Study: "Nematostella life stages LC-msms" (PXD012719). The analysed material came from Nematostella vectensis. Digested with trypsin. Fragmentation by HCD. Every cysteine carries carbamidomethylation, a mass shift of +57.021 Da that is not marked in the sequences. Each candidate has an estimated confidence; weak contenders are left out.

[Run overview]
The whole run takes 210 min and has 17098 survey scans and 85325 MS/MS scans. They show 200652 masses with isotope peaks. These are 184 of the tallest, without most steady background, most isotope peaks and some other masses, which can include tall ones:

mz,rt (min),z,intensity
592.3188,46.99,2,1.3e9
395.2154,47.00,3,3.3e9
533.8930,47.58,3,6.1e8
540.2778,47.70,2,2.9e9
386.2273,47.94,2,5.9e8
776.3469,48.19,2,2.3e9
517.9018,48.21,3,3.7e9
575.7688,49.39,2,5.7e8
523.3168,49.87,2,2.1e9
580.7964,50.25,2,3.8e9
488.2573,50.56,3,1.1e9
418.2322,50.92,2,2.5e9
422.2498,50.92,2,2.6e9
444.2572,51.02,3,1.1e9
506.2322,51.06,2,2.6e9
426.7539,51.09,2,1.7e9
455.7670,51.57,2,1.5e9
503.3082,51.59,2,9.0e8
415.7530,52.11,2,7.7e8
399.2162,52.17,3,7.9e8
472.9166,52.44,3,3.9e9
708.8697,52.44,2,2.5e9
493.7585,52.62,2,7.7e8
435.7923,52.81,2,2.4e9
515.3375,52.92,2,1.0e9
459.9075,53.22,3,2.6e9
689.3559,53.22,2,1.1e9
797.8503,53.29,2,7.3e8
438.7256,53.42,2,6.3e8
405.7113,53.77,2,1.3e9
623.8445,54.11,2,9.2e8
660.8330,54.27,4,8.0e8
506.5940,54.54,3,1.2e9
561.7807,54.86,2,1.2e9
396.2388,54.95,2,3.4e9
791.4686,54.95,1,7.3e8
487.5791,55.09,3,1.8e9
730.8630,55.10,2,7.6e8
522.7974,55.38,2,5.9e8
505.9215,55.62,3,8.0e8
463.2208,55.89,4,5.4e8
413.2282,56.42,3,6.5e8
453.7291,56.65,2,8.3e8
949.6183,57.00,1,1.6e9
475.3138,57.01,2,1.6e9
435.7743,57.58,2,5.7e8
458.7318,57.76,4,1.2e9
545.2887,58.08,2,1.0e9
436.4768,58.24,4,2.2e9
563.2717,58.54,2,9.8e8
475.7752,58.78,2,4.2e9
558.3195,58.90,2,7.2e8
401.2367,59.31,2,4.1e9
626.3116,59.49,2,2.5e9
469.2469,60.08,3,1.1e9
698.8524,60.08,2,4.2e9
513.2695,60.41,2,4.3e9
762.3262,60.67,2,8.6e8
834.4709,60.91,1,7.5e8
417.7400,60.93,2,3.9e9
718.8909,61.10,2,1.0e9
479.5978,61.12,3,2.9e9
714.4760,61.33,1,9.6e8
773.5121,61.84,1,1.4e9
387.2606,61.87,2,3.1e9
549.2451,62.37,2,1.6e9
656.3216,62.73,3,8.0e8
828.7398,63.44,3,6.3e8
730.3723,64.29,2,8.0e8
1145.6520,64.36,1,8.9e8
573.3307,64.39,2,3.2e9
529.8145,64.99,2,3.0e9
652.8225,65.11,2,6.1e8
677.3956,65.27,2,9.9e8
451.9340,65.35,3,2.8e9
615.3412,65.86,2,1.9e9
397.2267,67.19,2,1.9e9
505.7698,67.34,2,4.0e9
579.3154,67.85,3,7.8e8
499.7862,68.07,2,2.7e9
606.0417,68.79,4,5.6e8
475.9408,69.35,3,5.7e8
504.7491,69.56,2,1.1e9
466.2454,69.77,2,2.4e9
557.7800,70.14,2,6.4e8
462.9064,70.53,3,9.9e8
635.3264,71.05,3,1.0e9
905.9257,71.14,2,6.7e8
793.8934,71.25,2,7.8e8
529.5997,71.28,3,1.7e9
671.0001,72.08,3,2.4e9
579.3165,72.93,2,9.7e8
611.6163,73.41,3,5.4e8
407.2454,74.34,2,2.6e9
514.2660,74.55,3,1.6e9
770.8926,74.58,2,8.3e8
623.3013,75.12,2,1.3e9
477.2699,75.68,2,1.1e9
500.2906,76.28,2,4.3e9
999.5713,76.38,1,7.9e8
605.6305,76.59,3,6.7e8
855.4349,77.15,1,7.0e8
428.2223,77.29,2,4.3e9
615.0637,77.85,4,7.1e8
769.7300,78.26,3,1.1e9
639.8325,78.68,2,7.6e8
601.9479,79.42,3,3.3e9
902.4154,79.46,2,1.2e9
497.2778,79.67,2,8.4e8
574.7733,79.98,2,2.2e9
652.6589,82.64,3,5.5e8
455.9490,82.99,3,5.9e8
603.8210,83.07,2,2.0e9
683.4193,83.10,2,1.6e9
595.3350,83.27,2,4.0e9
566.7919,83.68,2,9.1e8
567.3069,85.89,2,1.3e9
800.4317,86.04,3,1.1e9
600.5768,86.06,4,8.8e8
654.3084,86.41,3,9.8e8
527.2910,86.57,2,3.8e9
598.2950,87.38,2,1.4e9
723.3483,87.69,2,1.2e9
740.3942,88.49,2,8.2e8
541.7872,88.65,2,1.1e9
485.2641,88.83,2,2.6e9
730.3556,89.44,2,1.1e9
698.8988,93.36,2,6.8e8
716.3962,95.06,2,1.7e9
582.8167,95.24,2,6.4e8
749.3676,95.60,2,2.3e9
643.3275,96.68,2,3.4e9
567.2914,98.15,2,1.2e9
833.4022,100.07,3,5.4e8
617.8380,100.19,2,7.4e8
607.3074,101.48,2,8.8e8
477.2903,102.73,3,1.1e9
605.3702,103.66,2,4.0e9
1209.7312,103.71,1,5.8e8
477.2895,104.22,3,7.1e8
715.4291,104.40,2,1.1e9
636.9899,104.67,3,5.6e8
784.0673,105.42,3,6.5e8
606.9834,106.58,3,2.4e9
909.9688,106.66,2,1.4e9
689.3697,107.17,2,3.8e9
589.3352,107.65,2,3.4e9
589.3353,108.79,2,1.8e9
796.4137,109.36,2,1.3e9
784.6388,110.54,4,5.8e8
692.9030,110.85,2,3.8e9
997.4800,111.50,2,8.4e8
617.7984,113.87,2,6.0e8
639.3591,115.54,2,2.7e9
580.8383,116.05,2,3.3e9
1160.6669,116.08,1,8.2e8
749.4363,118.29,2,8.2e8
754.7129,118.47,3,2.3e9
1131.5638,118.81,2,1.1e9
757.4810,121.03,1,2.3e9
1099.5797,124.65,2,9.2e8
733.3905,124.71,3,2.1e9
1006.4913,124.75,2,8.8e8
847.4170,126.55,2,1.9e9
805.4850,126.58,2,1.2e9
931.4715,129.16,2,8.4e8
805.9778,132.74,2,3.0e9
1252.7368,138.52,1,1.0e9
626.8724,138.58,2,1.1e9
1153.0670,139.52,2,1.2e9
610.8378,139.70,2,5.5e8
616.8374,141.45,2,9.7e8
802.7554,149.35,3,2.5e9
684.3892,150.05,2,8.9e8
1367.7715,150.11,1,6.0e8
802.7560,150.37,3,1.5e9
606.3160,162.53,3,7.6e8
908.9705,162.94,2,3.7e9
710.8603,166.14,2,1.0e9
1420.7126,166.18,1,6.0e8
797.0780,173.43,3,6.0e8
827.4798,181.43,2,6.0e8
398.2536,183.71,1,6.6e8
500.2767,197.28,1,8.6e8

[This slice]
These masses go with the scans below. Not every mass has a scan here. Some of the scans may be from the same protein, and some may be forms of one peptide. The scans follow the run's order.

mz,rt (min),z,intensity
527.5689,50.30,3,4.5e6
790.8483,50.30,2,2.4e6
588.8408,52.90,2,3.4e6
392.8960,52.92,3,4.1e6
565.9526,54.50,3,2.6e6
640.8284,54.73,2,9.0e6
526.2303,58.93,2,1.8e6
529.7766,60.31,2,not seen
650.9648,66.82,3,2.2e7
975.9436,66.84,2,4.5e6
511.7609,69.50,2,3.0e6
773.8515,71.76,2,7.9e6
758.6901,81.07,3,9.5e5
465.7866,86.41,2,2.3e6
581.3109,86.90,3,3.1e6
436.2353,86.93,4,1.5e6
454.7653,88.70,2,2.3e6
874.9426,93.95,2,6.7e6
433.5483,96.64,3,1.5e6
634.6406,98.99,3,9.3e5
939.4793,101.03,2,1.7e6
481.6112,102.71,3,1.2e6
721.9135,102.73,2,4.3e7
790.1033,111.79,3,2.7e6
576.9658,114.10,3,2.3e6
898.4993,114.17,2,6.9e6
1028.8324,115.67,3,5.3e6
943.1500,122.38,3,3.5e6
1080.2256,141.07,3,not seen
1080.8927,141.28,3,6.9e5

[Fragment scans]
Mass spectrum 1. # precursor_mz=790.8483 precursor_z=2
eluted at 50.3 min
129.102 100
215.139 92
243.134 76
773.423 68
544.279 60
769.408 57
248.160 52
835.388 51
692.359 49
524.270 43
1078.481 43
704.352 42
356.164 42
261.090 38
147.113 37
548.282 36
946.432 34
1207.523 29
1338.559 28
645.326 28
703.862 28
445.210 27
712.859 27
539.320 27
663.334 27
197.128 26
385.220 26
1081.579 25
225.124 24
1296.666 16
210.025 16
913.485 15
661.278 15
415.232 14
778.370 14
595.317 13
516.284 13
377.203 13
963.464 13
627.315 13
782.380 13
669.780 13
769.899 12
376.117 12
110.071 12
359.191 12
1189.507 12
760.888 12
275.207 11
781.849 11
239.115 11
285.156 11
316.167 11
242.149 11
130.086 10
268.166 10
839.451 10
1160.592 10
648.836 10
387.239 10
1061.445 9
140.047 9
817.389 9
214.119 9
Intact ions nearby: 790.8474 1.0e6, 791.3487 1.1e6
Rank 1: ELMEDQGTEYHTK
Assignment confidence: 0.99
Matched peaks: y1-H2O (129.102), a2 (215.139), b2 (243.134), y2 (248.160), y7 (835.388), y9 (1078.481), b3-H2O (356.164), internal ME (261.090), y1 (147.113), y4 (548.282), y8-NH3 (946.432), y10 (1207.523), y11 (1338.559), y3 (385.220), b2-H2O (225.124), y11-NH3++ (661.278), y6 (778.370), y8 (963.464), y11++ (669.780), internal MED (376.117), immonium H (110.071), y10-H2O (1189.507), precursor-H2O++ (781.849), internal HT (239.115), y1-NH3 (130.086), y9-NH3 (1061.445), y7-H2O (817.389)

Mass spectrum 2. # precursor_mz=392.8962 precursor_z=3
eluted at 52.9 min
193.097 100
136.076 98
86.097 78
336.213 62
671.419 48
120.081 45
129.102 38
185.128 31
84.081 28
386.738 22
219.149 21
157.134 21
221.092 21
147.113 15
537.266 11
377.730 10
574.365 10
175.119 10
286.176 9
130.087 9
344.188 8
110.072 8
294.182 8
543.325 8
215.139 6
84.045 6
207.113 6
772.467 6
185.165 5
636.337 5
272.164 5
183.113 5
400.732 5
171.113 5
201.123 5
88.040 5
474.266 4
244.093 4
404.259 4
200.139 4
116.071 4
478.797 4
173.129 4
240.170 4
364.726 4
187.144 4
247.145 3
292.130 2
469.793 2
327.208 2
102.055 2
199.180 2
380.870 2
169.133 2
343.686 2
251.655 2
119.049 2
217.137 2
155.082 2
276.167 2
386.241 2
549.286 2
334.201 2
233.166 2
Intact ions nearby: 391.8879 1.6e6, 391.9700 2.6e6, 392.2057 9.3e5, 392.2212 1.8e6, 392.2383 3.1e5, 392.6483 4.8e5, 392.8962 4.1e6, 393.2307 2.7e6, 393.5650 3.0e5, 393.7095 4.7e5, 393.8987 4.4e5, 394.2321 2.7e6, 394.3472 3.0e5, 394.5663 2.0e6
Rank 1: GYALTPGLTRK
Assignment confidence: 0.99
Matched peaks: a2 (193.097), immonium Y (136.076), immonium L/I (86.097), y6++ (336.213), y6 (671.419), y1-H2O (129.102), internal AL (185.128), immonium K-NH3 (84.081), y7++ (386.738), internal AL-CO (157.134), b2 (221.092), y1 (147.113), y7-H2O++ (377.730), y5 (574.365), internal ALT (286.176), y1-NH3 (130.087), internal LT (215.139), y7 (772.467), internal GL (171.113), y3 (404.259), y9++ (478.797), internal LT-CO (187.144), b3 (292.130), y9-H2O++ (469.793), y6-H2O++ (327.208), internal PG (155.082)

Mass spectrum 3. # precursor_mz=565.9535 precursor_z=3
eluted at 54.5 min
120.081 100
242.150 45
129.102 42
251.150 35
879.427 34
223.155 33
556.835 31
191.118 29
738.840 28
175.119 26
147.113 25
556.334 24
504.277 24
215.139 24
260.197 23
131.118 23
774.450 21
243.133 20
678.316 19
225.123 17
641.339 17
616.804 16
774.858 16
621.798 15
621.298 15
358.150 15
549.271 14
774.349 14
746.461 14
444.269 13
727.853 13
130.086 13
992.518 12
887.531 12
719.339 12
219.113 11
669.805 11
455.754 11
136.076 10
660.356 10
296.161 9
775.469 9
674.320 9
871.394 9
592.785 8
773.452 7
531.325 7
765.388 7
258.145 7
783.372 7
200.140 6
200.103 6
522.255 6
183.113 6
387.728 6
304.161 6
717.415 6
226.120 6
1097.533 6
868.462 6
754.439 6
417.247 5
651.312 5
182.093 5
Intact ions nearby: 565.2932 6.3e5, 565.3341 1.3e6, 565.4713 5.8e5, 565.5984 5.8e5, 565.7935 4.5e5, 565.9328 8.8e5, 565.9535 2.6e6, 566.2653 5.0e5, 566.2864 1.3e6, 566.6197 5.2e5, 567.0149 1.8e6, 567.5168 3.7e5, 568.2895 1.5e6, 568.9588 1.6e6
Rank 1: IQVNGSGGDNLHSLER
Assignment confidence: 0.99
Matched peaks: b2 (242.150), y1 (175.119), y4 (504.277), y13++ (678.316), b2-NH3 (225.123), y5 (641.339), y12++ 13C (621.798), y12++ (621.298), y10++ (549.271), y14++ (727.853), y14-NH3++ (719.339), y13-NH3++ (669.805), y11++ (592.785), y15-NH3++ (783.372), y2 (304.161), y10 (1097.533), y7 (868.462), y3 (417.247)

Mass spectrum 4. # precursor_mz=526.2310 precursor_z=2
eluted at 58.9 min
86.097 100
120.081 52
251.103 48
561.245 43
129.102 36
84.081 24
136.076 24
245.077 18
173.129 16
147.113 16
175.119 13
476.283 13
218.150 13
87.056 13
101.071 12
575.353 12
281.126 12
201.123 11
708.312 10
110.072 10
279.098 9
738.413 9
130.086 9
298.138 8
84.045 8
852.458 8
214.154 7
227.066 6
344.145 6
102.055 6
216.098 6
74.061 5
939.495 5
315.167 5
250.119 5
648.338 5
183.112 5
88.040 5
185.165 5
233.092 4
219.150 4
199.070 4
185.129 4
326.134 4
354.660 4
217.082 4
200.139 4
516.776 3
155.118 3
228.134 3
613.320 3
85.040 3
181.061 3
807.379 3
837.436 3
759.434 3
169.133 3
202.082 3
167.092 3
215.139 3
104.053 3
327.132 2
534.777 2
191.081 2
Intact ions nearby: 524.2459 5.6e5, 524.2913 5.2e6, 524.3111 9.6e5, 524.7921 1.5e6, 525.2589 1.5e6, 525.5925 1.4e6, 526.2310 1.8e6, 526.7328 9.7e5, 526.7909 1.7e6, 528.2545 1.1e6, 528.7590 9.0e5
Rank 1: EDVFPCER
Assignment confidence: 0.95
Matched peaks: immonium F (120.081), y4 (561.245), b2 (245.077), y1 (175.119), y4++ (281.126), y5 (708.312), immonium E-H2O (84.045), b2-H2O (227.066), b3 (344.145), a1 (102.055), immonium D (88.040), b3-H2O (326.134), y5++ (354.660), a2 (217.082), y6 (807.379)

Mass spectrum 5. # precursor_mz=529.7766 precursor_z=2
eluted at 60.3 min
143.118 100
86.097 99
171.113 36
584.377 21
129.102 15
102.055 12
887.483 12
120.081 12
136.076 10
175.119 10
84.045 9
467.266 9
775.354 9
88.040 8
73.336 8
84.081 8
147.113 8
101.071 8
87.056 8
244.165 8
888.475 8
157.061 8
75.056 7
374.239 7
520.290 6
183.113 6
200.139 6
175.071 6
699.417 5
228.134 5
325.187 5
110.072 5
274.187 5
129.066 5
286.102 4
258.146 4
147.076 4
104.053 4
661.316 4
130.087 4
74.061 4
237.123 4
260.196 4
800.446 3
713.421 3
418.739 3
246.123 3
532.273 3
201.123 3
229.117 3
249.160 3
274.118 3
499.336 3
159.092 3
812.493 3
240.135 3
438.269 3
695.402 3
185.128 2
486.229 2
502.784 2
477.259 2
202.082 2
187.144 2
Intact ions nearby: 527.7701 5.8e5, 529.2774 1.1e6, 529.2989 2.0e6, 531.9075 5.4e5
Rank 1: GLLNEEEVR
Assignment confidence: 0.99
Matched peaks: a2 (143.118), immonium L/I (86.097), b2 (171.113), immonium E (102.055), y1 (175.119), immonium E-H2O (84.045), y6 (775.354), immonium N (87.056), internal LN-CO (200.139), internal LN (228.134), y2 (274.187), y5 (661.316), y4 (532.273), internal EV-CO (201.123), internal EV (229.117)

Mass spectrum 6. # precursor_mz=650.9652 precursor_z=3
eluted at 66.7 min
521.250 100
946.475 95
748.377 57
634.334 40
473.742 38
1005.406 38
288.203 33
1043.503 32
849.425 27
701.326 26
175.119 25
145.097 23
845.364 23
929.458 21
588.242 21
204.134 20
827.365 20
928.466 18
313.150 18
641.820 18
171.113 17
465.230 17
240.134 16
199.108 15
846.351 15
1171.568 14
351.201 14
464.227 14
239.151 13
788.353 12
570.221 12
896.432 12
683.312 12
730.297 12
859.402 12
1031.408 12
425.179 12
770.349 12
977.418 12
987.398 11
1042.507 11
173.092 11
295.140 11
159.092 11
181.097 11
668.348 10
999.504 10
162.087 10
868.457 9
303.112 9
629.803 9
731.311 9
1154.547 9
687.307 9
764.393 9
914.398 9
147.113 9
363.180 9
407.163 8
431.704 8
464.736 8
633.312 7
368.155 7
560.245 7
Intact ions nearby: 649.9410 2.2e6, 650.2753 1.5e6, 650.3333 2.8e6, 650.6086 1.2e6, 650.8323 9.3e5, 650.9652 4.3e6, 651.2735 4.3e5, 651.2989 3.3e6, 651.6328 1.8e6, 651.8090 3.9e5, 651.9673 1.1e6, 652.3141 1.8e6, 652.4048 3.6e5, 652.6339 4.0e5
Rank 1: ETHGYLSGCPTNLGTGMR
Assignment confidence: 0.99
Matched peaks: y5 (521.250), y9 (946.475), y7 (748.377), y6 (634.334), y9++ (473.742), b9 (1005.406), y8 (849.425), b6 (701.326), y1 (175.119), y9-NH3 (929.458), b5 (588.242), b8-H2O (827.365), y9-H2O (928.466), internal PTN (313.150), internal LG (171.113), y9-NH3++ (465.230), internal PT (199.108), y4 (464.227), b7 (788.353), b6-H2O (683.312), b4 (425.179), b7-H2O (770.349), a9 (977.418), b9-H2O (987.398), internal PTN-H2O (295.140), internal PT-H2O (181.097), y3 (363.180), b4-H2O (407.163), y9-H2O++ (464.736), b3 (368.155), a5 (560.245)

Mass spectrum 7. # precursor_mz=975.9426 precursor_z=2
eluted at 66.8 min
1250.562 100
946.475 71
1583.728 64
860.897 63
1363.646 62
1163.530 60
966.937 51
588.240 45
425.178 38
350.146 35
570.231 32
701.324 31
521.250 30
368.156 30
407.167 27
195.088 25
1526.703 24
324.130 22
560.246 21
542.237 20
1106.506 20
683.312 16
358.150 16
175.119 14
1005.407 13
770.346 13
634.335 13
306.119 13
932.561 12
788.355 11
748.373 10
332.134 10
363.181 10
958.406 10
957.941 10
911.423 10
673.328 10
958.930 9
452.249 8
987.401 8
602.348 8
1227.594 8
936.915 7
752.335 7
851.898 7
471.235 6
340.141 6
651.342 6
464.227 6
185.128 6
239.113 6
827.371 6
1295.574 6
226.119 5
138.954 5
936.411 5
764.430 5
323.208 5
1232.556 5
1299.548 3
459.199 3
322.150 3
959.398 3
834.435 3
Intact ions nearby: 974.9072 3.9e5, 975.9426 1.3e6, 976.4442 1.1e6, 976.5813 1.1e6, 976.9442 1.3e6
Same neutral mass as scan 6, in a different charge state and at about the same time. The peaks in common include that scan's b9, y1, y3, y4, y5, y6, y7 and y9.
Rank 1: ETHGYLSGCPTNLGTGMR
Assignment confidence: 0.99
Matched peaks: y12 (1250.562), y9 (946.475), y15 (1583.728), y16++ (860.897), y13 (1363.646), y11 (1163.530), precursor-H2O++ (966.937), b5 (588.240), b4 (425.178), b3-H2O (350.146), b5-H2O (570.231), b6 (701.324), y5 (521.250), b3 (368.156), b4-H2O (407.167), internal HG (195.088), y14 (1526.703), a5 (560.246), y10 (1106.506), b6-H2O (683.312), internal HGY (358.150), y1 (175.119), b9 (1005.407), b7-H2O (770.346), y6 (634.335), b7 (788.355), y7 (748.373), y3 (363.181), y17++ (911.423), a6 (673.328), b9-H2O (987.401), y16-H2O++ (851.898), internal HGYL (471.235), y4 (464.227), internal TH (239.113), b8-H2O (827.371), y12-H2O (1232.556), b12-H2O (1299.548), internal THGY (459.199)

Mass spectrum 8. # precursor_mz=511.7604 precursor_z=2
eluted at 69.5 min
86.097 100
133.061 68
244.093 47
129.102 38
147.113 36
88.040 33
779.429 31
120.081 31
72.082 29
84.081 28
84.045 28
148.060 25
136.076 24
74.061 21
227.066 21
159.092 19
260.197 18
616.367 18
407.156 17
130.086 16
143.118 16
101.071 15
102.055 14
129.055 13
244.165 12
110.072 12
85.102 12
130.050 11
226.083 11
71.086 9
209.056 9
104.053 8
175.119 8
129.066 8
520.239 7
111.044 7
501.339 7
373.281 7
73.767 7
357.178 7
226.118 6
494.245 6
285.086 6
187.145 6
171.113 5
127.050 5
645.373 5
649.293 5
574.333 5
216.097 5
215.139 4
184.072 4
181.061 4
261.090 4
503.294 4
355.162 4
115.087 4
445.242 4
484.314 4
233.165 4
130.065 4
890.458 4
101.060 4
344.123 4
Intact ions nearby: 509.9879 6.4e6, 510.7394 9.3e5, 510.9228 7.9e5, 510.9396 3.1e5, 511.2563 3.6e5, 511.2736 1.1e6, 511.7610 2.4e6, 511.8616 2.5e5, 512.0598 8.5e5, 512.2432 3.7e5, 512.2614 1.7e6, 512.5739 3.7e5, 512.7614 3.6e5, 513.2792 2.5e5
Rank 1: DQYDQILK
Assignment confidence: 0.99
Matched peaks: immonium L/I (86.097), b2 (244.093), y1-H2O (129.102), y1 (147.113), a1 (88.040), y6 (779.429), immonium K-NH3 (84.081), immonium Q-NH3 (84.045), immonium Y (136.076), b2-NH3 (227.066), y2 (260.197), y5 (616.367), b3 (407.156), y1-NH3 (130.086), immonium Q (101.071), b2-H2O (226.083), internal YDQI (520.239), y4 (501.339), y3 (373.281), internal DQI (357.178), a2 (216.097), y7-H2O++ (445.242), y4-NH3 (484.314), y7-NH3 (890.458)

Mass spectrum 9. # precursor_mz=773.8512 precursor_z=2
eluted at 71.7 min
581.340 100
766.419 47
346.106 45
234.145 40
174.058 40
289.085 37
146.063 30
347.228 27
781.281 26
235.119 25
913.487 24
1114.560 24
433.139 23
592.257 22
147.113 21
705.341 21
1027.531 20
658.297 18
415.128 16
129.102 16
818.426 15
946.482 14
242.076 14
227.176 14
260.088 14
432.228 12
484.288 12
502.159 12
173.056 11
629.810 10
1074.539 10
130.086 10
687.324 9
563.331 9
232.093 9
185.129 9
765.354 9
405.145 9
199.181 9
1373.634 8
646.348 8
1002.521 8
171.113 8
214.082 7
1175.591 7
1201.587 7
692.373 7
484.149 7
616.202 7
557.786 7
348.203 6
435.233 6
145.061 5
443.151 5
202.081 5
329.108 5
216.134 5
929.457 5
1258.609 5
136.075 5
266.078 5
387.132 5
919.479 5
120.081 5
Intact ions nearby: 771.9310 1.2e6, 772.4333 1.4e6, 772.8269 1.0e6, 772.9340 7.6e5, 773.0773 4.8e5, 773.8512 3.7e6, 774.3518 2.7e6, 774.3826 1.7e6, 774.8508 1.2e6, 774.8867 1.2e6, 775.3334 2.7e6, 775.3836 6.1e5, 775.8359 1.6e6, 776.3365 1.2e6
Rank 1: (+42.01)-MDGSSNFGQPHLSK
Assignment confidence: 0.99
Matched peaks: y5 (581.340), y7 (766.419), b3 (346.106), y2 (234.145), b1 (174.058), b2 (289.085), a1 (146.063), y3 (347.228), b7 (781.281), internal PH (235.119), y8 (913.487), y10 (1114.560), b4 (433.139), y1 (147.113), y9 (1027.531), b4-H2O (415.128), y1-H2O (129.102), internal DGS-H2O (242.076), internal DGS (260.088), y4 (484.288), b5-H2O (502.159), internal DG (173.056), y12++ (629.810), y1-NH3 (130.086), y13++ (687.324), y5-H2O (563.331), internal GSS (232.093), a4 (405.145), y13 (1373.634), internal GSS-H2O (214.082), y11 (1201.587), y6-NH3 (692.373), b6-H2O (616.202), y10++ (557.786), internal PHL (348.203), internal PHLS (435.233), internal GS (145.061), internal SN (202.081), y2-H2O (216.134), y12 (1258.609), immonium F (120.081)

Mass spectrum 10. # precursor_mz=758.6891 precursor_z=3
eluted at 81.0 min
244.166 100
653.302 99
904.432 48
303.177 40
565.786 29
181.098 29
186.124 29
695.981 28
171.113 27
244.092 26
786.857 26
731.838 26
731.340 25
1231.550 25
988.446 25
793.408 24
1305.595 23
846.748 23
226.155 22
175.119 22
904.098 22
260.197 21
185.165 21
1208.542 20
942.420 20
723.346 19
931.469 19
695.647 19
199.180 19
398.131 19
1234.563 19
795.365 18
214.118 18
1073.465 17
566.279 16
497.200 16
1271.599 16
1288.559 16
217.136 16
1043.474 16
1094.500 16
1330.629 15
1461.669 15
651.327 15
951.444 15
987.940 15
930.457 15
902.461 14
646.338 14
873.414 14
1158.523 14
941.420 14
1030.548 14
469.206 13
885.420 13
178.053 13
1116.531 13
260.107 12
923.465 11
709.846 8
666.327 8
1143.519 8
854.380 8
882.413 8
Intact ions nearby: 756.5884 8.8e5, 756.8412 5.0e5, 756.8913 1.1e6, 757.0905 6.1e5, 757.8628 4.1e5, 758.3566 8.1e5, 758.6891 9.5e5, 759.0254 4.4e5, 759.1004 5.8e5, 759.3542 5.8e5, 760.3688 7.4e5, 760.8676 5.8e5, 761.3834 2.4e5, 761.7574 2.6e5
Rank 1: AAMVHEIEFDPMKENLDQR with an M+1 precursor
Assignment confidence: 0.50
Other possibilities: AAMVHEIEFDPMKEN(+0.98)LDQR [0.15]; other [0.35]
A deamidated peptide is hard to tell from a heavier isotope of the unmodified one.
Matched peaks (top candidate): y2 (303.177), y9++ (565.786), y1 (175.119), y15-NH3++ (942.420), y7 (902.461), y14-H2O++ (873.414), b10 (1143.519), y14++ (882.413)

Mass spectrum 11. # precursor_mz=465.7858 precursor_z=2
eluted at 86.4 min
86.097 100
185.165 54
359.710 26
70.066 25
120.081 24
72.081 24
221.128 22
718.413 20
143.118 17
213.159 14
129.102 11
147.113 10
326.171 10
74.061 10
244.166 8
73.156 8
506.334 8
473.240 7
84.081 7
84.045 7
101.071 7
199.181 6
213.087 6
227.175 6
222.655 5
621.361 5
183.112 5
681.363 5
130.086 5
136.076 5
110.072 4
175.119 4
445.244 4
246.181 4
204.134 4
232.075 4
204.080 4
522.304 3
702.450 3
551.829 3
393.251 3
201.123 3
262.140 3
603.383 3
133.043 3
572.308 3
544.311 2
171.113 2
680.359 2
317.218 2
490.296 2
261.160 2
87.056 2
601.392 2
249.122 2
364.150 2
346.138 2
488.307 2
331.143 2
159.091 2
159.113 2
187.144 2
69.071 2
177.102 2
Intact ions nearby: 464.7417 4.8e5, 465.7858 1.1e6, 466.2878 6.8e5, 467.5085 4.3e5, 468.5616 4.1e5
Rank 1: IVPDLFVK
Assignment confidence: 0.99
Matched peaks: immonium L/I (86.097), a2 (185.165), y6++ (359.710), immonium P (70.066), immonium F (120.081), immonium V (72.081), y6 (718.413), b2 (213.159), y1-H2O (129.102), y1 (147.113), internal PDL (326.171), y4 (506.334), internal PDLF (473.240), immonium K-NH3 (84.081), internal PD (213.087), y5 (621.361), y1-NH3 (130.086), y2 (246.181), y3 (393.251), internal PDLFV (572.308), internal LF (261.160)

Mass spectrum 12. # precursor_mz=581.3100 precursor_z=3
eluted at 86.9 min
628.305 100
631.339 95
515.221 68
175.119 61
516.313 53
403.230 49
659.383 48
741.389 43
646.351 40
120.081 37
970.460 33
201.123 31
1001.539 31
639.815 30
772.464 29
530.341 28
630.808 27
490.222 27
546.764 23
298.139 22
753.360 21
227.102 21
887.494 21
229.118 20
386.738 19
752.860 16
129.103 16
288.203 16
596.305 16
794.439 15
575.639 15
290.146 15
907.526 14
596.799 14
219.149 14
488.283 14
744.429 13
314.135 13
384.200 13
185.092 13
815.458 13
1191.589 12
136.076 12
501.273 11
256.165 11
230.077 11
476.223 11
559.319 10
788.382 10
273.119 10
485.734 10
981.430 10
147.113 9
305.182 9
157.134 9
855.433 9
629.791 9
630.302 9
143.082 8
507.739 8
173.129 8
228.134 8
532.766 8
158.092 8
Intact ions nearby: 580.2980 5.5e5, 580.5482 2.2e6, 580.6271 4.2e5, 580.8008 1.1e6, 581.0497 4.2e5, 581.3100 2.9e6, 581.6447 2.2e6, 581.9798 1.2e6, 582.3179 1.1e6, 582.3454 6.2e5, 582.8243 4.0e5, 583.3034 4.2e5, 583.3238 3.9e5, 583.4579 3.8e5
Rank 1: RQDDILNDLENLRK
Assignment confidence: 0.99
Matched peaks: b5 (628.305), b4 (515.221), y5 (659.383), b6 (741.389), b8 (970.460), y8 (1001.539), y6 (772.464), y4 (530.341), y7 (887.494), y6++ (386.738), y1-H2O (129.103), precursor-NH3+++ (575.639), y8++ (501.273), b8++ (485.734), y1 (147.113), b7 (855.433)

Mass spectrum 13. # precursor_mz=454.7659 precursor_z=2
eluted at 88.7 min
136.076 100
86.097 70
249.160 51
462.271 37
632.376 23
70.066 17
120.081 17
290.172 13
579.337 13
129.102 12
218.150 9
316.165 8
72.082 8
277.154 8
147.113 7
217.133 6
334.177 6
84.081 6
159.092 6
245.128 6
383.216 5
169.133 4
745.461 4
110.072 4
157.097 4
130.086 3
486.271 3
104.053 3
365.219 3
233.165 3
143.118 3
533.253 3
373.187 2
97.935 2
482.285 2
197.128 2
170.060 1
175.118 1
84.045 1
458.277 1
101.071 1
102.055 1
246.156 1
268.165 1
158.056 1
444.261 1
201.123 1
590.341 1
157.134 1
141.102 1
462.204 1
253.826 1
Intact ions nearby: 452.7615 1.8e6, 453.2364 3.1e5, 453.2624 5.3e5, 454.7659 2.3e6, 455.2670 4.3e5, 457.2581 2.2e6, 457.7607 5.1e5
Rank 1: YLGIPFAK
Assignment confidence: 0.99
Matched peaks: immonium Y (136.076), immonium L/I (86.097), a2 (249.160), y4 (462.271), y6 (632.376), immonium P (70.066), immonium F (120.081), y1-H2O (129.102), y2 (218.150), b3-H2O (316.165), b2 (277.154), y1 (147.113), internal PF-CO (217.133), b3 (334.177), immonium K-NH3 (84.081), internal PF (245.128), y7 (745.461), y1-NH3 (130.086), y3 (365.219), internal GIP (268.165), y4-H2O (444.261), y2-NH3 (201.123)

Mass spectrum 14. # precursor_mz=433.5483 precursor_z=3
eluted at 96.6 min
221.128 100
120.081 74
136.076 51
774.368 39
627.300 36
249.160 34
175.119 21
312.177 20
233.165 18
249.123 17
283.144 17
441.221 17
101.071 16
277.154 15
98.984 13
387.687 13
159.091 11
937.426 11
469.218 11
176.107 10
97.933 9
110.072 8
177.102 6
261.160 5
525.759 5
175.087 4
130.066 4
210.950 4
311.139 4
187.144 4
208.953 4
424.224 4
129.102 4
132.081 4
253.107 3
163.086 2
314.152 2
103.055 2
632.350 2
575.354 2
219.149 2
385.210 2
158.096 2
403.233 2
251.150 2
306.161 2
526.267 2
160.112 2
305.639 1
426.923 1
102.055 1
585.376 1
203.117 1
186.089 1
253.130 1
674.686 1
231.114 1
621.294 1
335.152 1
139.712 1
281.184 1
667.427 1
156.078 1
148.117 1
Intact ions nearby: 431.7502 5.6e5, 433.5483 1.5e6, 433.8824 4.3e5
Rank 1: TFLYFWEHR
Assignment confidence: 0.99
Matched peaks: a2 (221.128), immonium F (120.081), immonium Y (136.076), y5 (774.368), y4 (627.300), internal LY-CO (249.160), y1 (175.119), y2 (312.177), internal FL-CO (233.165), b2 (249.123), internal YF-CO (283.144), y3 (441.221), internal LY (277.154), y5++ (387.687), immonium W (159.091), y6 (937.426), y6++ (469.218), immonium H (110.072), internal FL (261.160), y7++ (525.759), internal YF (311.139), internal FLY (424.224), y4++ (314.152), y1-NH3 (158.096), y4-NH3++ (305.639), immonium E (102.055), b2-H2O (231.114)

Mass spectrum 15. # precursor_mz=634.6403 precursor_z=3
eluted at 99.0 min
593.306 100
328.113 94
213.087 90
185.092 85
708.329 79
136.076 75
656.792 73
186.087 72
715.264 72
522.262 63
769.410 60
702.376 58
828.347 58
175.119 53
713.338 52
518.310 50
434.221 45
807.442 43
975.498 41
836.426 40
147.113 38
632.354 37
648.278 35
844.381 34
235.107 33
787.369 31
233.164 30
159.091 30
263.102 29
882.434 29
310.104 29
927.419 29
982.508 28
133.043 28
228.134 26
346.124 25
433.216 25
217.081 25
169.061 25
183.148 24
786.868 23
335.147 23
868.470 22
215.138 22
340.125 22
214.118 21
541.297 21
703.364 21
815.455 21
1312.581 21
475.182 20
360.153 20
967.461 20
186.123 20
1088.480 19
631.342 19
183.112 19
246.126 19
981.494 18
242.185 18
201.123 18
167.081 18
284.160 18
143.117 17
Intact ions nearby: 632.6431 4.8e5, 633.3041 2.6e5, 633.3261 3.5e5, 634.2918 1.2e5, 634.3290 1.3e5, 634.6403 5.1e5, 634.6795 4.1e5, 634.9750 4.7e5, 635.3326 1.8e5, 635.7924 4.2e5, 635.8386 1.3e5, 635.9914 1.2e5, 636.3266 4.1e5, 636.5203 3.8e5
Rank 1: HSDPYDLVCLAQEVQK
Assignment confidence: 0.99
Matched peaks: immonium Y (136.076), b6 (715.264), y6 (702.376), b7 (828.347), y8 (975.498), y1 (147.113), b8 (927.419), immonium C(cam) (133.043), b3 (340.125), y7 (815.455), y5 (631.342)

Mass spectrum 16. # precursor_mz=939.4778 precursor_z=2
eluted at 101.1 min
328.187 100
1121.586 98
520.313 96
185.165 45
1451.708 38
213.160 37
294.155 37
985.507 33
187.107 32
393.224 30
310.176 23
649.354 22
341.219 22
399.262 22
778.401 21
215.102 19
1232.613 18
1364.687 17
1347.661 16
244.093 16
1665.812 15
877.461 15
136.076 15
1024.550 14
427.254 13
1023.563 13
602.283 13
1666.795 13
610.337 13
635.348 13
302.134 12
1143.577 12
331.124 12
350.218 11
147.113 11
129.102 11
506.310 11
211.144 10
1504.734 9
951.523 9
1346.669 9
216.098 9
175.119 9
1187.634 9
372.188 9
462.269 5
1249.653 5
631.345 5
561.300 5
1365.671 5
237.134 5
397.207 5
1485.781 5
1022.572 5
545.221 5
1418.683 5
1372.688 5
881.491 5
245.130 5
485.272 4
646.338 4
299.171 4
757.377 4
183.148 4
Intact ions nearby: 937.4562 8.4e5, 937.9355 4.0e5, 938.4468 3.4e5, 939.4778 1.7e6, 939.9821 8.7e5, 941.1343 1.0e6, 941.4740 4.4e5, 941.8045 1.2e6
Rank 1: IVDVSDQPFVEEPLYK
Assignment confidence: 0.99
Matched peaks: b3 (328.187), y9 (1121.586), y4 (520.313), a2 (185.165), y12 (1451.708), b2 (213.160), internal VS (187.107), y2 (310.176), y5 (649.354), a4 (399.262), y6 (778.401), internal VD (215.102), y10-NH3 (1232.613), y11 (1364.687), y11-NH3 (1347.661), internal DQ (244.093), y14 (1665.812), y7 (877.461), immonium Y (136.076), y8 (1024.550), b4 (427.254), internal PFVEE (602.283), internal DVS (302.134), internal SDQ (331.124), y1 (147.113), y1-H2O (129.102), internal PL (211.144), y11-H2O (1346.669), internal DQ-CO (216.098), y10 (1249.653), y5-H2O (631.345), y9++ (561.300), internal PF (245.130), b7 (757.377), internal PL-CO (183.148)

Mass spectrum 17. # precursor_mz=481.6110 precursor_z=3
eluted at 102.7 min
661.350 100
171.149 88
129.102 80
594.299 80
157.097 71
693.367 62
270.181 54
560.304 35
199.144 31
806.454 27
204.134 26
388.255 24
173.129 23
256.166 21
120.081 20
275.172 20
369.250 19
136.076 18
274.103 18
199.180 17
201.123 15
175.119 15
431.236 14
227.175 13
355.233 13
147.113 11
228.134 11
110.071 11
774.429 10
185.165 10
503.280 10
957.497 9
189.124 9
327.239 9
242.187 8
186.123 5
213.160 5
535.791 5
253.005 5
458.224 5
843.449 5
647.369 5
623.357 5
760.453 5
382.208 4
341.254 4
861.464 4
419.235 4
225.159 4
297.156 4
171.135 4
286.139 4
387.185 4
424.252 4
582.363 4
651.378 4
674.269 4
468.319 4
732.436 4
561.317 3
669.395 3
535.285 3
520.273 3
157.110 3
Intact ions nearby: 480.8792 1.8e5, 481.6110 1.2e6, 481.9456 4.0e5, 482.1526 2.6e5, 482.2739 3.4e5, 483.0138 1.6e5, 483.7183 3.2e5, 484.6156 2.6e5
Rank 1: VVGVLNSLTGDLAGK
Assignment confidence: 0.99
Matched peaks: y7 (661.350), a2 (171.149), y1-H2O (129.102), internal GVL (270.181), y6 (560.304), b2 (199.144), y2 (204.134), y4 (388.255), b3 (256.166), y3 (275.172), internal VGVL (369.250), internal TGD (274.103), y9++ (431.236), b4 (355.233), y1 (147.113), y8 (774.429), y5 (503.280), y10-H2O (957.497), a4 (327.239), y2-H2O (186.123), y11-H2O++ (535.791), y9-H2O (843.449), y9 (861.464), internal GDL (286.139), internal LTGD (387.185), b6 (582.363), b7-H2O (651.378), b5 (468.319), b7 (669.395)

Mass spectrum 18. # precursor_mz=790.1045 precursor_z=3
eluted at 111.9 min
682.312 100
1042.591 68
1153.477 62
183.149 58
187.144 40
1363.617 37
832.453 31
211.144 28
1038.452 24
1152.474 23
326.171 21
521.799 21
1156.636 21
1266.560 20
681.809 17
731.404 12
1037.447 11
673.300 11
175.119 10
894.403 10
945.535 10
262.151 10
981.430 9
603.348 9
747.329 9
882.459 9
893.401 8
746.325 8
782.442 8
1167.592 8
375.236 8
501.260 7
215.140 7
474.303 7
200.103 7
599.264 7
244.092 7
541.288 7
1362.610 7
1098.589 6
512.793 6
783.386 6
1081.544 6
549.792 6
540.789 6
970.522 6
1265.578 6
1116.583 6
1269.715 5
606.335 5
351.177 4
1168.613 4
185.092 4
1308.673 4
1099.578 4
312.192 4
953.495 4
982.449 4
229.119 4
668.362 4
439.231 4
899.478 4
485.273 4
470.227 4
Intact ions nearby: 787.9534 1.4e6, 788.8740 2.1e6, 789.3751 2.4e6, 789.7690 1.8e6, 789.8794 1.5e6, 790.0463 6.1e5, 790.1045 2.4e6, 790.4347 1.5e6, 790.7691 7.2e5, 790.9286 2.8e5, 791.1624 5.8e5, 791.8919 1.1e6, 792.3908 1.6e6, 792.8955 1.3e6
Rank 1: QDLSKLDVAQLNPLTQEVISR with an M+1 precursor
Assignment confidence: 0.99
Matched peaks: y9 (1042.591), y7 (832.453), y9++ (521.799), y10 (1156.636), y6 (731.404), y1 (175.119), y8 (945.535), y2 (262.151), y5 (603.348), b8-NH3 (882.459), y3 (375.236), y4 (474.303), b2 (244.092), b10-H2O++ 13C (541.288), b10 (1098.589), y9-H2O++ (512.793), b7-NH3 (783.386), b10-NH3 (1081.544), b10++ (549.792), b10-H2O++ (540.789), b9 (970.522), y11 (1269.715), b11++ (606.335), b12-NH3 (1308.673), internal PLT (312.192), b9-NH3 (953.495), b6-NH3 (668.362), b8 (899.478)

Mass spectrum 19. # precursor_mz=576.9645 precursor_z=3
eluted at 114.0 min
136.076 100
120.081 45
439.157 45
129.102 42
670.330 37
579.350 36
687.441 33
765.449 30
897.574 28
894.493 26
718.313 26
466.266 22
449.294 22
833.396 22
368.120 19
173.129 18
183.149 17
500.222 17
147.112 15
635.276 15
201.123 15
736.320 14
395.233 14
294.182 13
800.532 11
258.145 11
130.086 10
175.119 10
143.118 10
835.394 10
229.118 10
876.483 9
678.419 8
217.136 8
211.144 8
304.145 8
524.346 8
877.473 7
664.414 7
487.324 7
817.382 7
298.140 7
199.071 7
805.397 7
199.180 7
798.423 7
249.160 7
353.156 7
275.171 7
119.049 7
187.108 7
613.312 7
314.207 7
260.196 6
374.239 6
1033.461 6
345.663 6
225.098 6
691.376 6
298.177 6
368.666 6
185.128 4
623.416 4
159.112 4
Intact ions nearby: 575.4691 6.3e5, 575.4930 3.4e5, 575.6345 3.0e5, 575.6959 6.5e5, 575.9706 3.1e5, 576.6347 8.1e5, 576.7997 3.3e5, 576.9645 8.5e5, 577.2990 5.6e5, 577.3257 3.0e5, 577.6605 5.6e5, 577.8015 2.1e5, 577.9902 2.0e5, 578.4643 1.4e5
Rank 1: DDHAPVTVESVIATFK
Assignment confidence: 0.99
Matched peaks: immonium F (120.081), b4 (439.157), y1-H2O (129.102), y5 (579.350), y7 (765.449), y8 (894.493), b7-H2O (718.313), y4 (466.266), b3 (368.120), internal VT-CO (173.129), y1 (147.112), b6 (635.276), internal VT (201.123), b7 (736.320), y3 (395.233), y2 (294.182), y1-NH3 (130.086), b8 (835.394), internal VE (229.118), y8-H2O (876.483), y6 (678.419), y8-NH3 (877.473), b8-H2O (817.382), y15-H2O++ (798.423), internal SV (187.108), b10-H2O (1033.461), internal PVT (298.177), b7++ (368.666), internal IA (185.128), internal SV-CO (159.112)

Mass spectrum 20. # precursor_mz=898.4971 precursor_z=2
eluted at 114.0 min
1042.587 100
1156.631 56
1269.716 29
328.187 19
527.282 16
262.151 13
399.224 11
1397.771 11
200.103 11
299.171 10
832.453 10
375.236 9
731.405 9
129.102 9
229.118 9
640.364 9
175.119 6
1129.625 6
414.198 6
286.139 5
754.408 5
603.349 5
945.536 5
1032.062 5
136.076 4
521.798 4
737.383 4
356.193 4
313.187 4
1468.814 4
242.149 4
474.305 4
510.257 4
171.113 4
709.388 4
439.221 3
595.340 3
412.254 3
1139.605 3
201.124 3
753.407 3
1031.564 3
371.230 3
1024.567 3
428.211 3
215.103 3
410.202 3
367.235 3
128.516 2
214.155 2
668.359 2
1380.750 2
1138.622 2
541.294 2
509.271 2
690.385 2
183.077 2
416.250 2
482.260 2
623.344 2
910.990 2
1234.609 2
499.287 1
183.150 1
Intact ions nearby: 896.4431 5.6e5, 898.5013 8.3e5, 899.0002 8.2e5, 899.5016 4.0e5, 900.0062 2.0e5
Rank 1: LDVAQLNPLTQEVISR
Assignment confidence: 0.99
Matched peaks: y9 (1042.587), y10 (1156.631), y11 (1269.716), b3 (328.187), b5 (527.282), y2 (262.151), b4 (399.224), y12 (1397.771), internal AQ (200.103), internal VAQ (299.171), y7 (832.453), y3 (375.236), y6 (731.405), b2 (229.118), b6 (640.364), y1 (175.119), internal DVAQ (414.198), internal DVA (286.139), b7 (754.408), y5 (603.349), y8 (945.536), y9++ (521.798), b7-NH3 (737.383), internal QLN (356.193), internal AQL (313.187), y13 (1468.814), internal QL (242.149), y4 (474.305), b5-NH3 (510.257), internal VA (171.113), internal VAQL (412.254), y10-NH3 (1139.605), a2 (201.124), a4 (371.230), internal DV (215.103), internal QL-CO (214.155), internal PLTQEV (668.359), y12-NH3 (1380.750), y10-H2O (1138.622), b5-H2O (509.271), y12-H2O++ (690.385), b6-NH3 (623.344), a5 (499.287)

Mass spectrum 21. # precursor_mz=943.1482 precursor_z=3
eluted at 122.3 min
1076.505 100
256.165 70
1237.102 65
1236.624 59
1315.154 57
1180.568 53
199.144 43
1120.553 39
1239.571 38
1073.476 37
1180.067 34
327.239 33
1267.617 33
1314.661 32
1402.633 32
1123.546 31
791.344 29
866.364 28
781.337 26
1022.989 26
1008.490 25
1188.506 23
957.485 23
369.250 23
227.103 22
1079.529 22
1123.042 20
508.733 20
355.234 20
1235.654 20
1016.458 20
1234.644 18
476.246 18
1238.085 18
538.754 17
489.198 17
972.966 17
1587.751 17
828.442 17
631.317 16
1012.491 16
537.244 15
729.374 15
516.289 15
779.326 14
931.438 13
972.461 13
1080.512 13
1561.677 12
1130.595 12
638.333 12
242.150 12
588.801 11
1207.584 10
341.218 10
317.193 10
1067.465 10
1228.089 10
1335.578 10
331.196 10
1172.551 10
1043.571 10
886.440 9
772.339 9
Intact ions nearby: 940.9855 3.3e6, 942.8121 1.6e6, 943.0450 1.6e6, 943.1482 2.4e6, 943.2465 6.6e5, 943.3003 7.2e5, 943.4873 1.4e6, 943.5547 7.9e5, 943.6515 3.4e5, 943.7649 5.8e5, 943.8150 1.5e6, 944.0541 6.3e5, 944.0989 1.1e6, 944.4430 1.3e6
Rank 1: VVGVLNSLTGDLAGKYYPLSGMDEATR with an M+1 precursor
Assignment confidence: 0.55
Other possibilities: VVGVLN(+0.98)SLTGDLAGKYYPLSGMDEATR [0.35]
A deamidated peptide is hard to tell from a heavier isotope of the unmodified one.
Matched peaks (top candidate): y10 (1076.505), b3 (256.165), y23++ (1236.624), y25++ 13C (1315.154), y22++ 13C (1180.568), b2 (199.144), y11 (1239.571), y22++ (1180.067), a4 (327.239), b25-NH3++ (1267.617), y25++ (1314.661), y12 (1402.633), y21++ 13C (1123.546), y8 (866.364), y19++ (1022.989), internal VGVL (369.250), y20++ (1079.529), y21++ (1123.042), b4 (355.234), y4 (476.246), y10++ (538.754), y18++ 13C (972.966), y14 (1587.751), y7 (779.326), y18++ (972.461), internal LAG (242.150), y23-NH3++ (1228.089), y16++ (886.440)

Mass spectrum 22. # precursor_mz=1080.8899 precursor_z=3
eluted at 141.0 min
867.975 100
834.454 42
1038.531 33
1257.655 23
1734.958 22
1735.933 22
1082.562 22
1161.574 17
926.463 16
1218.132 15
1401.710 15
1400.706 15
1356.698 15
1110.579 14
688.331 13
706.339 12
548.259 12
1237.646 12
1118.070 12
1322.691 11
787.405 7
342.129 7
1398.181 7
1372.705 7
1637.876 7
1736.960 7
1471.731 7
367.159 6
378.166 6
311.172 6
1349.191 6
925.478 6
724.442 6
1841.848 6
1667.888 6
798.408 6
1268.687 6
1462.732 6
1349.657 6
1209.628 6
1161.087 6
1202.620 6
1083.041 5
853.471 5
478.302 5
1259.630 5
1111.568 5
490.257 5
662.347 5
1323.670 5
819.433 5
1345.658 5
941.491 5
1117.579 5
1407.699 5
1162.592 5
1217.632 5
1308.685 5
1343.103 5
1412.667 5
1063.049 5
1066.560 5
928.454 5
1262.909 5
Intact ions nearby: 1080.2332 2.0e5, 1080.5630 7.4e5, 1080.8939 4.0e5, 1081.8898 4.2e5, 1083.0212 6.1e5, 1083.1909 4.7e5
Rank 1: VAASVDYVISASPEDPPLAVFAIQHIMNQR with an M+2 precursor
Assignment confidence: 0.90
Matched peaks: y15++ (867.975), y18++ (1038.531), y10 (1257.655), y15 (1734.958), y7 (926.463), y22++ 13C (1218.132), y11 (1356.698), y9 (1110.579), b7-H2O (688.331), b7 (706.339), y4 (548.259), b8-H2O (787.405), internal PED (342.129), y14 (1637.876), internal VDY (378.166), b4-H2O (311.172), y16++ (925.478), y6 (798.408), y21++ (1161.087), internal PPLAV (478.302), y20++ (1117.579), y22++ (1217.632)

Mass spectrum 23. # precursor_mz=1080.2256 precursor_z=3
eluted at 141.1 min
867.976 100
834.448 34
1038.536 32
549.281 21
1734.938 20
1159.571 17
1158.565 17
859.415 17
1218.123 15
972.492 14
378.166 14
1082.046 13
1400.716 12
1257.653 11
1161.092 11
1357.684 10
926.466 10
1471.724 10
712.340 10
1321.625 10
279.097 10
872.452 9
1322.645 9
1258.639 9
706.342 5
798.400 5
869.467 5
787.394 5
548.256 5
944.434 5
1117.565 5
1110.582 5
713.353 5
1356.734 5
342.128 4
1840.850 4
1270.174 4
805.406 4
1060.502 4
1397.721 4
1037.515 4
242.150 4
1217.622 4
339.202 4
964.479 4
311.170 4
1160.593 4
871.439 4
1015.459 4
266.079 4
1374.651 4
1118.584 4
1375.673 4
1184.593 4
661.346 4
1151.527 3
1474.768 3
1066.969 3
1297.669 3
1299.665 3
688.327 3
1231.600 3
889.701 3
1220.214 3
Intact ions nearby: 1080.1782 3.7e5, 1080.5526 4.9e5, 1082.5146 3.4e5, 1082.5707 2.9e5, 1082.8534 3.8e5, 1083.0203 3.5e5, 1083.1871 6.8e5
Rank 1: VAASVDYVISASPEDPPLAVFAIQHIMNQR
Assignment confidence: 0.99
Matched peaks: y15++ (867.976), y18++ (1038.536), y15 (1734.938), internal VDY (378.166), y19++ (1082.046), y10 (1257.653), y21++ (1161.092), y7 (926.466), internal DY (279.097), y23-NH3++ (1258.639), b7 (706.342), y6 (798.400), b8-H2O (787.394), y4 (548.256), y20++ (1117.565), y9 (1110.582), y11 (1356.734), internal PED (342.128), b8 (805.406), y25-NH3++ (1397.721), b3 (242.150), y22++ (1217.622), b4-H2O (311.170), y5 (661.346), b7-H2O (688.327)

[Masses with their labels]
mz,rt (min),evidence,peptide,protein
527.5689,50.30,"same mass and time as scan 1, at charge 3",ELMEDQGTEYHTK,"Enoyl-CoA hydratase domain-containing protein 3, mitochondrial (A7SVJ4)"
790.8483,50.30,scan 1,ELMEDQGTEYHTK,"Enoyl-CoA hydratase domain-containing protein 3, mitochondrial (A7SVJ4)"
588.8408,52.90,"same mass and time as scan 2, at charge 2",GYALTPGLTRK,Three-domain arginine kinase (I0FXI8)
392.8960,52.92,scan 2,GYALTPGLTRK,Three-domain arginine kinase (I0FXI8)
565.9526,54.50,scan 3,IQVNGSGGDNLHSLER,AIMP2 thioredoxin-like domain-containing protein (A7RUH6)
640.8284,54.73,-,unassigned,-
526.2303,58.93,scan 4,EDVFPCER,protein-synthesizing GTPase (A7SBR9)
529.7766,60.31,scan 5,GLLNEEEVR,Sperm-associated antigen 16 protein (A7SR29)
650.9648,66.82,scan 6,ETHGYLSGCPTNLGTGMR,Three-domain arginine kinase (I0FXI8)
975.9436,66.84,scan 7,ETHGYLSGCPTNLGTGMR,Three-domain arginine kinase (I0FXI8)
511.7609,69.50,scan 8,DQYDQILK,protein-synthesizing GTPase (A7SBR9)
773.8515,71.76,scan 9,(+42.01)-MDGSSNFGQPHLSK,protein-synthesizing GTPase (A7SBR9)
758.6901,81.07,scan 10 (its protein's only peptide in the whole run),AAMVHEIEFDPMKENLDQR with an M+1 precursor (uncertain),"Oxysterol-binding protein (A7SJE8), if the peptide is right (rests on one peptide)"
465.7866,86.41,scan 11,IVPDLFVK,Sperm-associated antigen 16 protein (A7SR29)
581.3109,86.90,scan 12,RQDDILNDLENLRK,AIMP2 thioredoxin-like domain-containing protein (A7RUH6)
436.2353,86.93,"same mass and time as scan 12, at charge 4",RQDDILNDLENLRK,AIMP2 thioredoxin-like domain-containing protein (A7RUH6)
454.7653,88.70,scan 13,YLGIPFAK,Carboxylic ester hydrolase (A7SBD9)
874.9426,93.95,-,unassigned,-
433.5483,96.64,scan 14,TFLYFWEHR,Carboxylic ester hydrolase (A7SBD9)
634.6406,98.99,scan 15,HSDPYDLVCLAQEVQK,Uncharacterized protein (A7SZ56)
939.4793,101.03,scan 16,IVDVSDQPFVEEPLYK,Uncharacterized protein (A7SZ56)
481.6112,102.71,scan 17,VVGVLNSLTGDLAGK,Three-domain arginine kinase (I0FXI8)
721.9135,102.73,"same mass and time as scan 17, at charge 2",VVGVLNSLTGDLAGK,Three-domain arginine kinase (I0FXI8)
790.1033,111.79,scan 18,QDLSKLDVAQLNPLTQEVISR with an M+1 precursor,protein-synthesizing GTPase (A7SBR9)
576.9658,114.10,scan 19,DDHAPVTVESVIATFK,v1g214799
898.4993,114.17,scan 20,LDVAQLNPLTQEVISR,protein-synthesizing GTPase (A7SBR9)
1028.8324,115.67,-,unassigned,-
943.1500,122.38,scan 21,VVGVLNSLTGDLAGKYYPLSGMDEATR with an M+1 precursor (uncertain),Three-domain arginine kinase (I0FXI8)
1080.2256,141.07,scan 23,VAASVDYVISASPEDPPLAVFAIQHIMNQR,AIMP2 thioredoxin-like domain-containing protein (A7RUH6)
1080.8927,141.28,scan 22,VAASVDYVISASPEDPPLAVFAIQHIMNQR with an M+2 precursor,AIMP2 thioredoxin-like domain-containing protein (A7RUH6)

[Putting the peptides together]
- Scans 2, 6, 7, 17 and 21: 4 peptides of Three-domain arginine kinase (I0FXI8). These scans cover residues 857-867, 876-902 and 987-1004 of its 1081 residues.
- Scans 3, 12, 22 and 23: 3 peptides of AIMP2 thioredoxin-like domain-containing protein (NEMVEDRAFT_v1g240787, A7RUH6). These scans cover residues 43-72 and 90-119 of its 282 residues.
- Scans 4, 8, 9, 18 and 20: 5 peptides of protein-synthesizing GTPase (NEMVEDRAFT_v1g187927, A7SBR9). These scans cover residues 1-35, 107-114 and 199-206 of its 466 residues.
- Scans 5 and 11: 2 peptides of Sperm-associated antigen 16 protein (NEMVEDRAFT_v1g192584, A7SR29). These scans cover residues 107-123 of its 592 residues.
- Scans 13 and 14: 2 peptides of Carboxylic ester hydrolase (NEMVEDRAFT_v1g209664, A7SBD9). These scans cover residues 48-55 and 420-428 of its 676 residues.
- Scans 15 and 16: 2 peptides of Uncharacterized protein (NEMVEDRAFT_v1g175715, A7SZ56). These scans cover residues 37-52 and 196-211 of its 211 residues.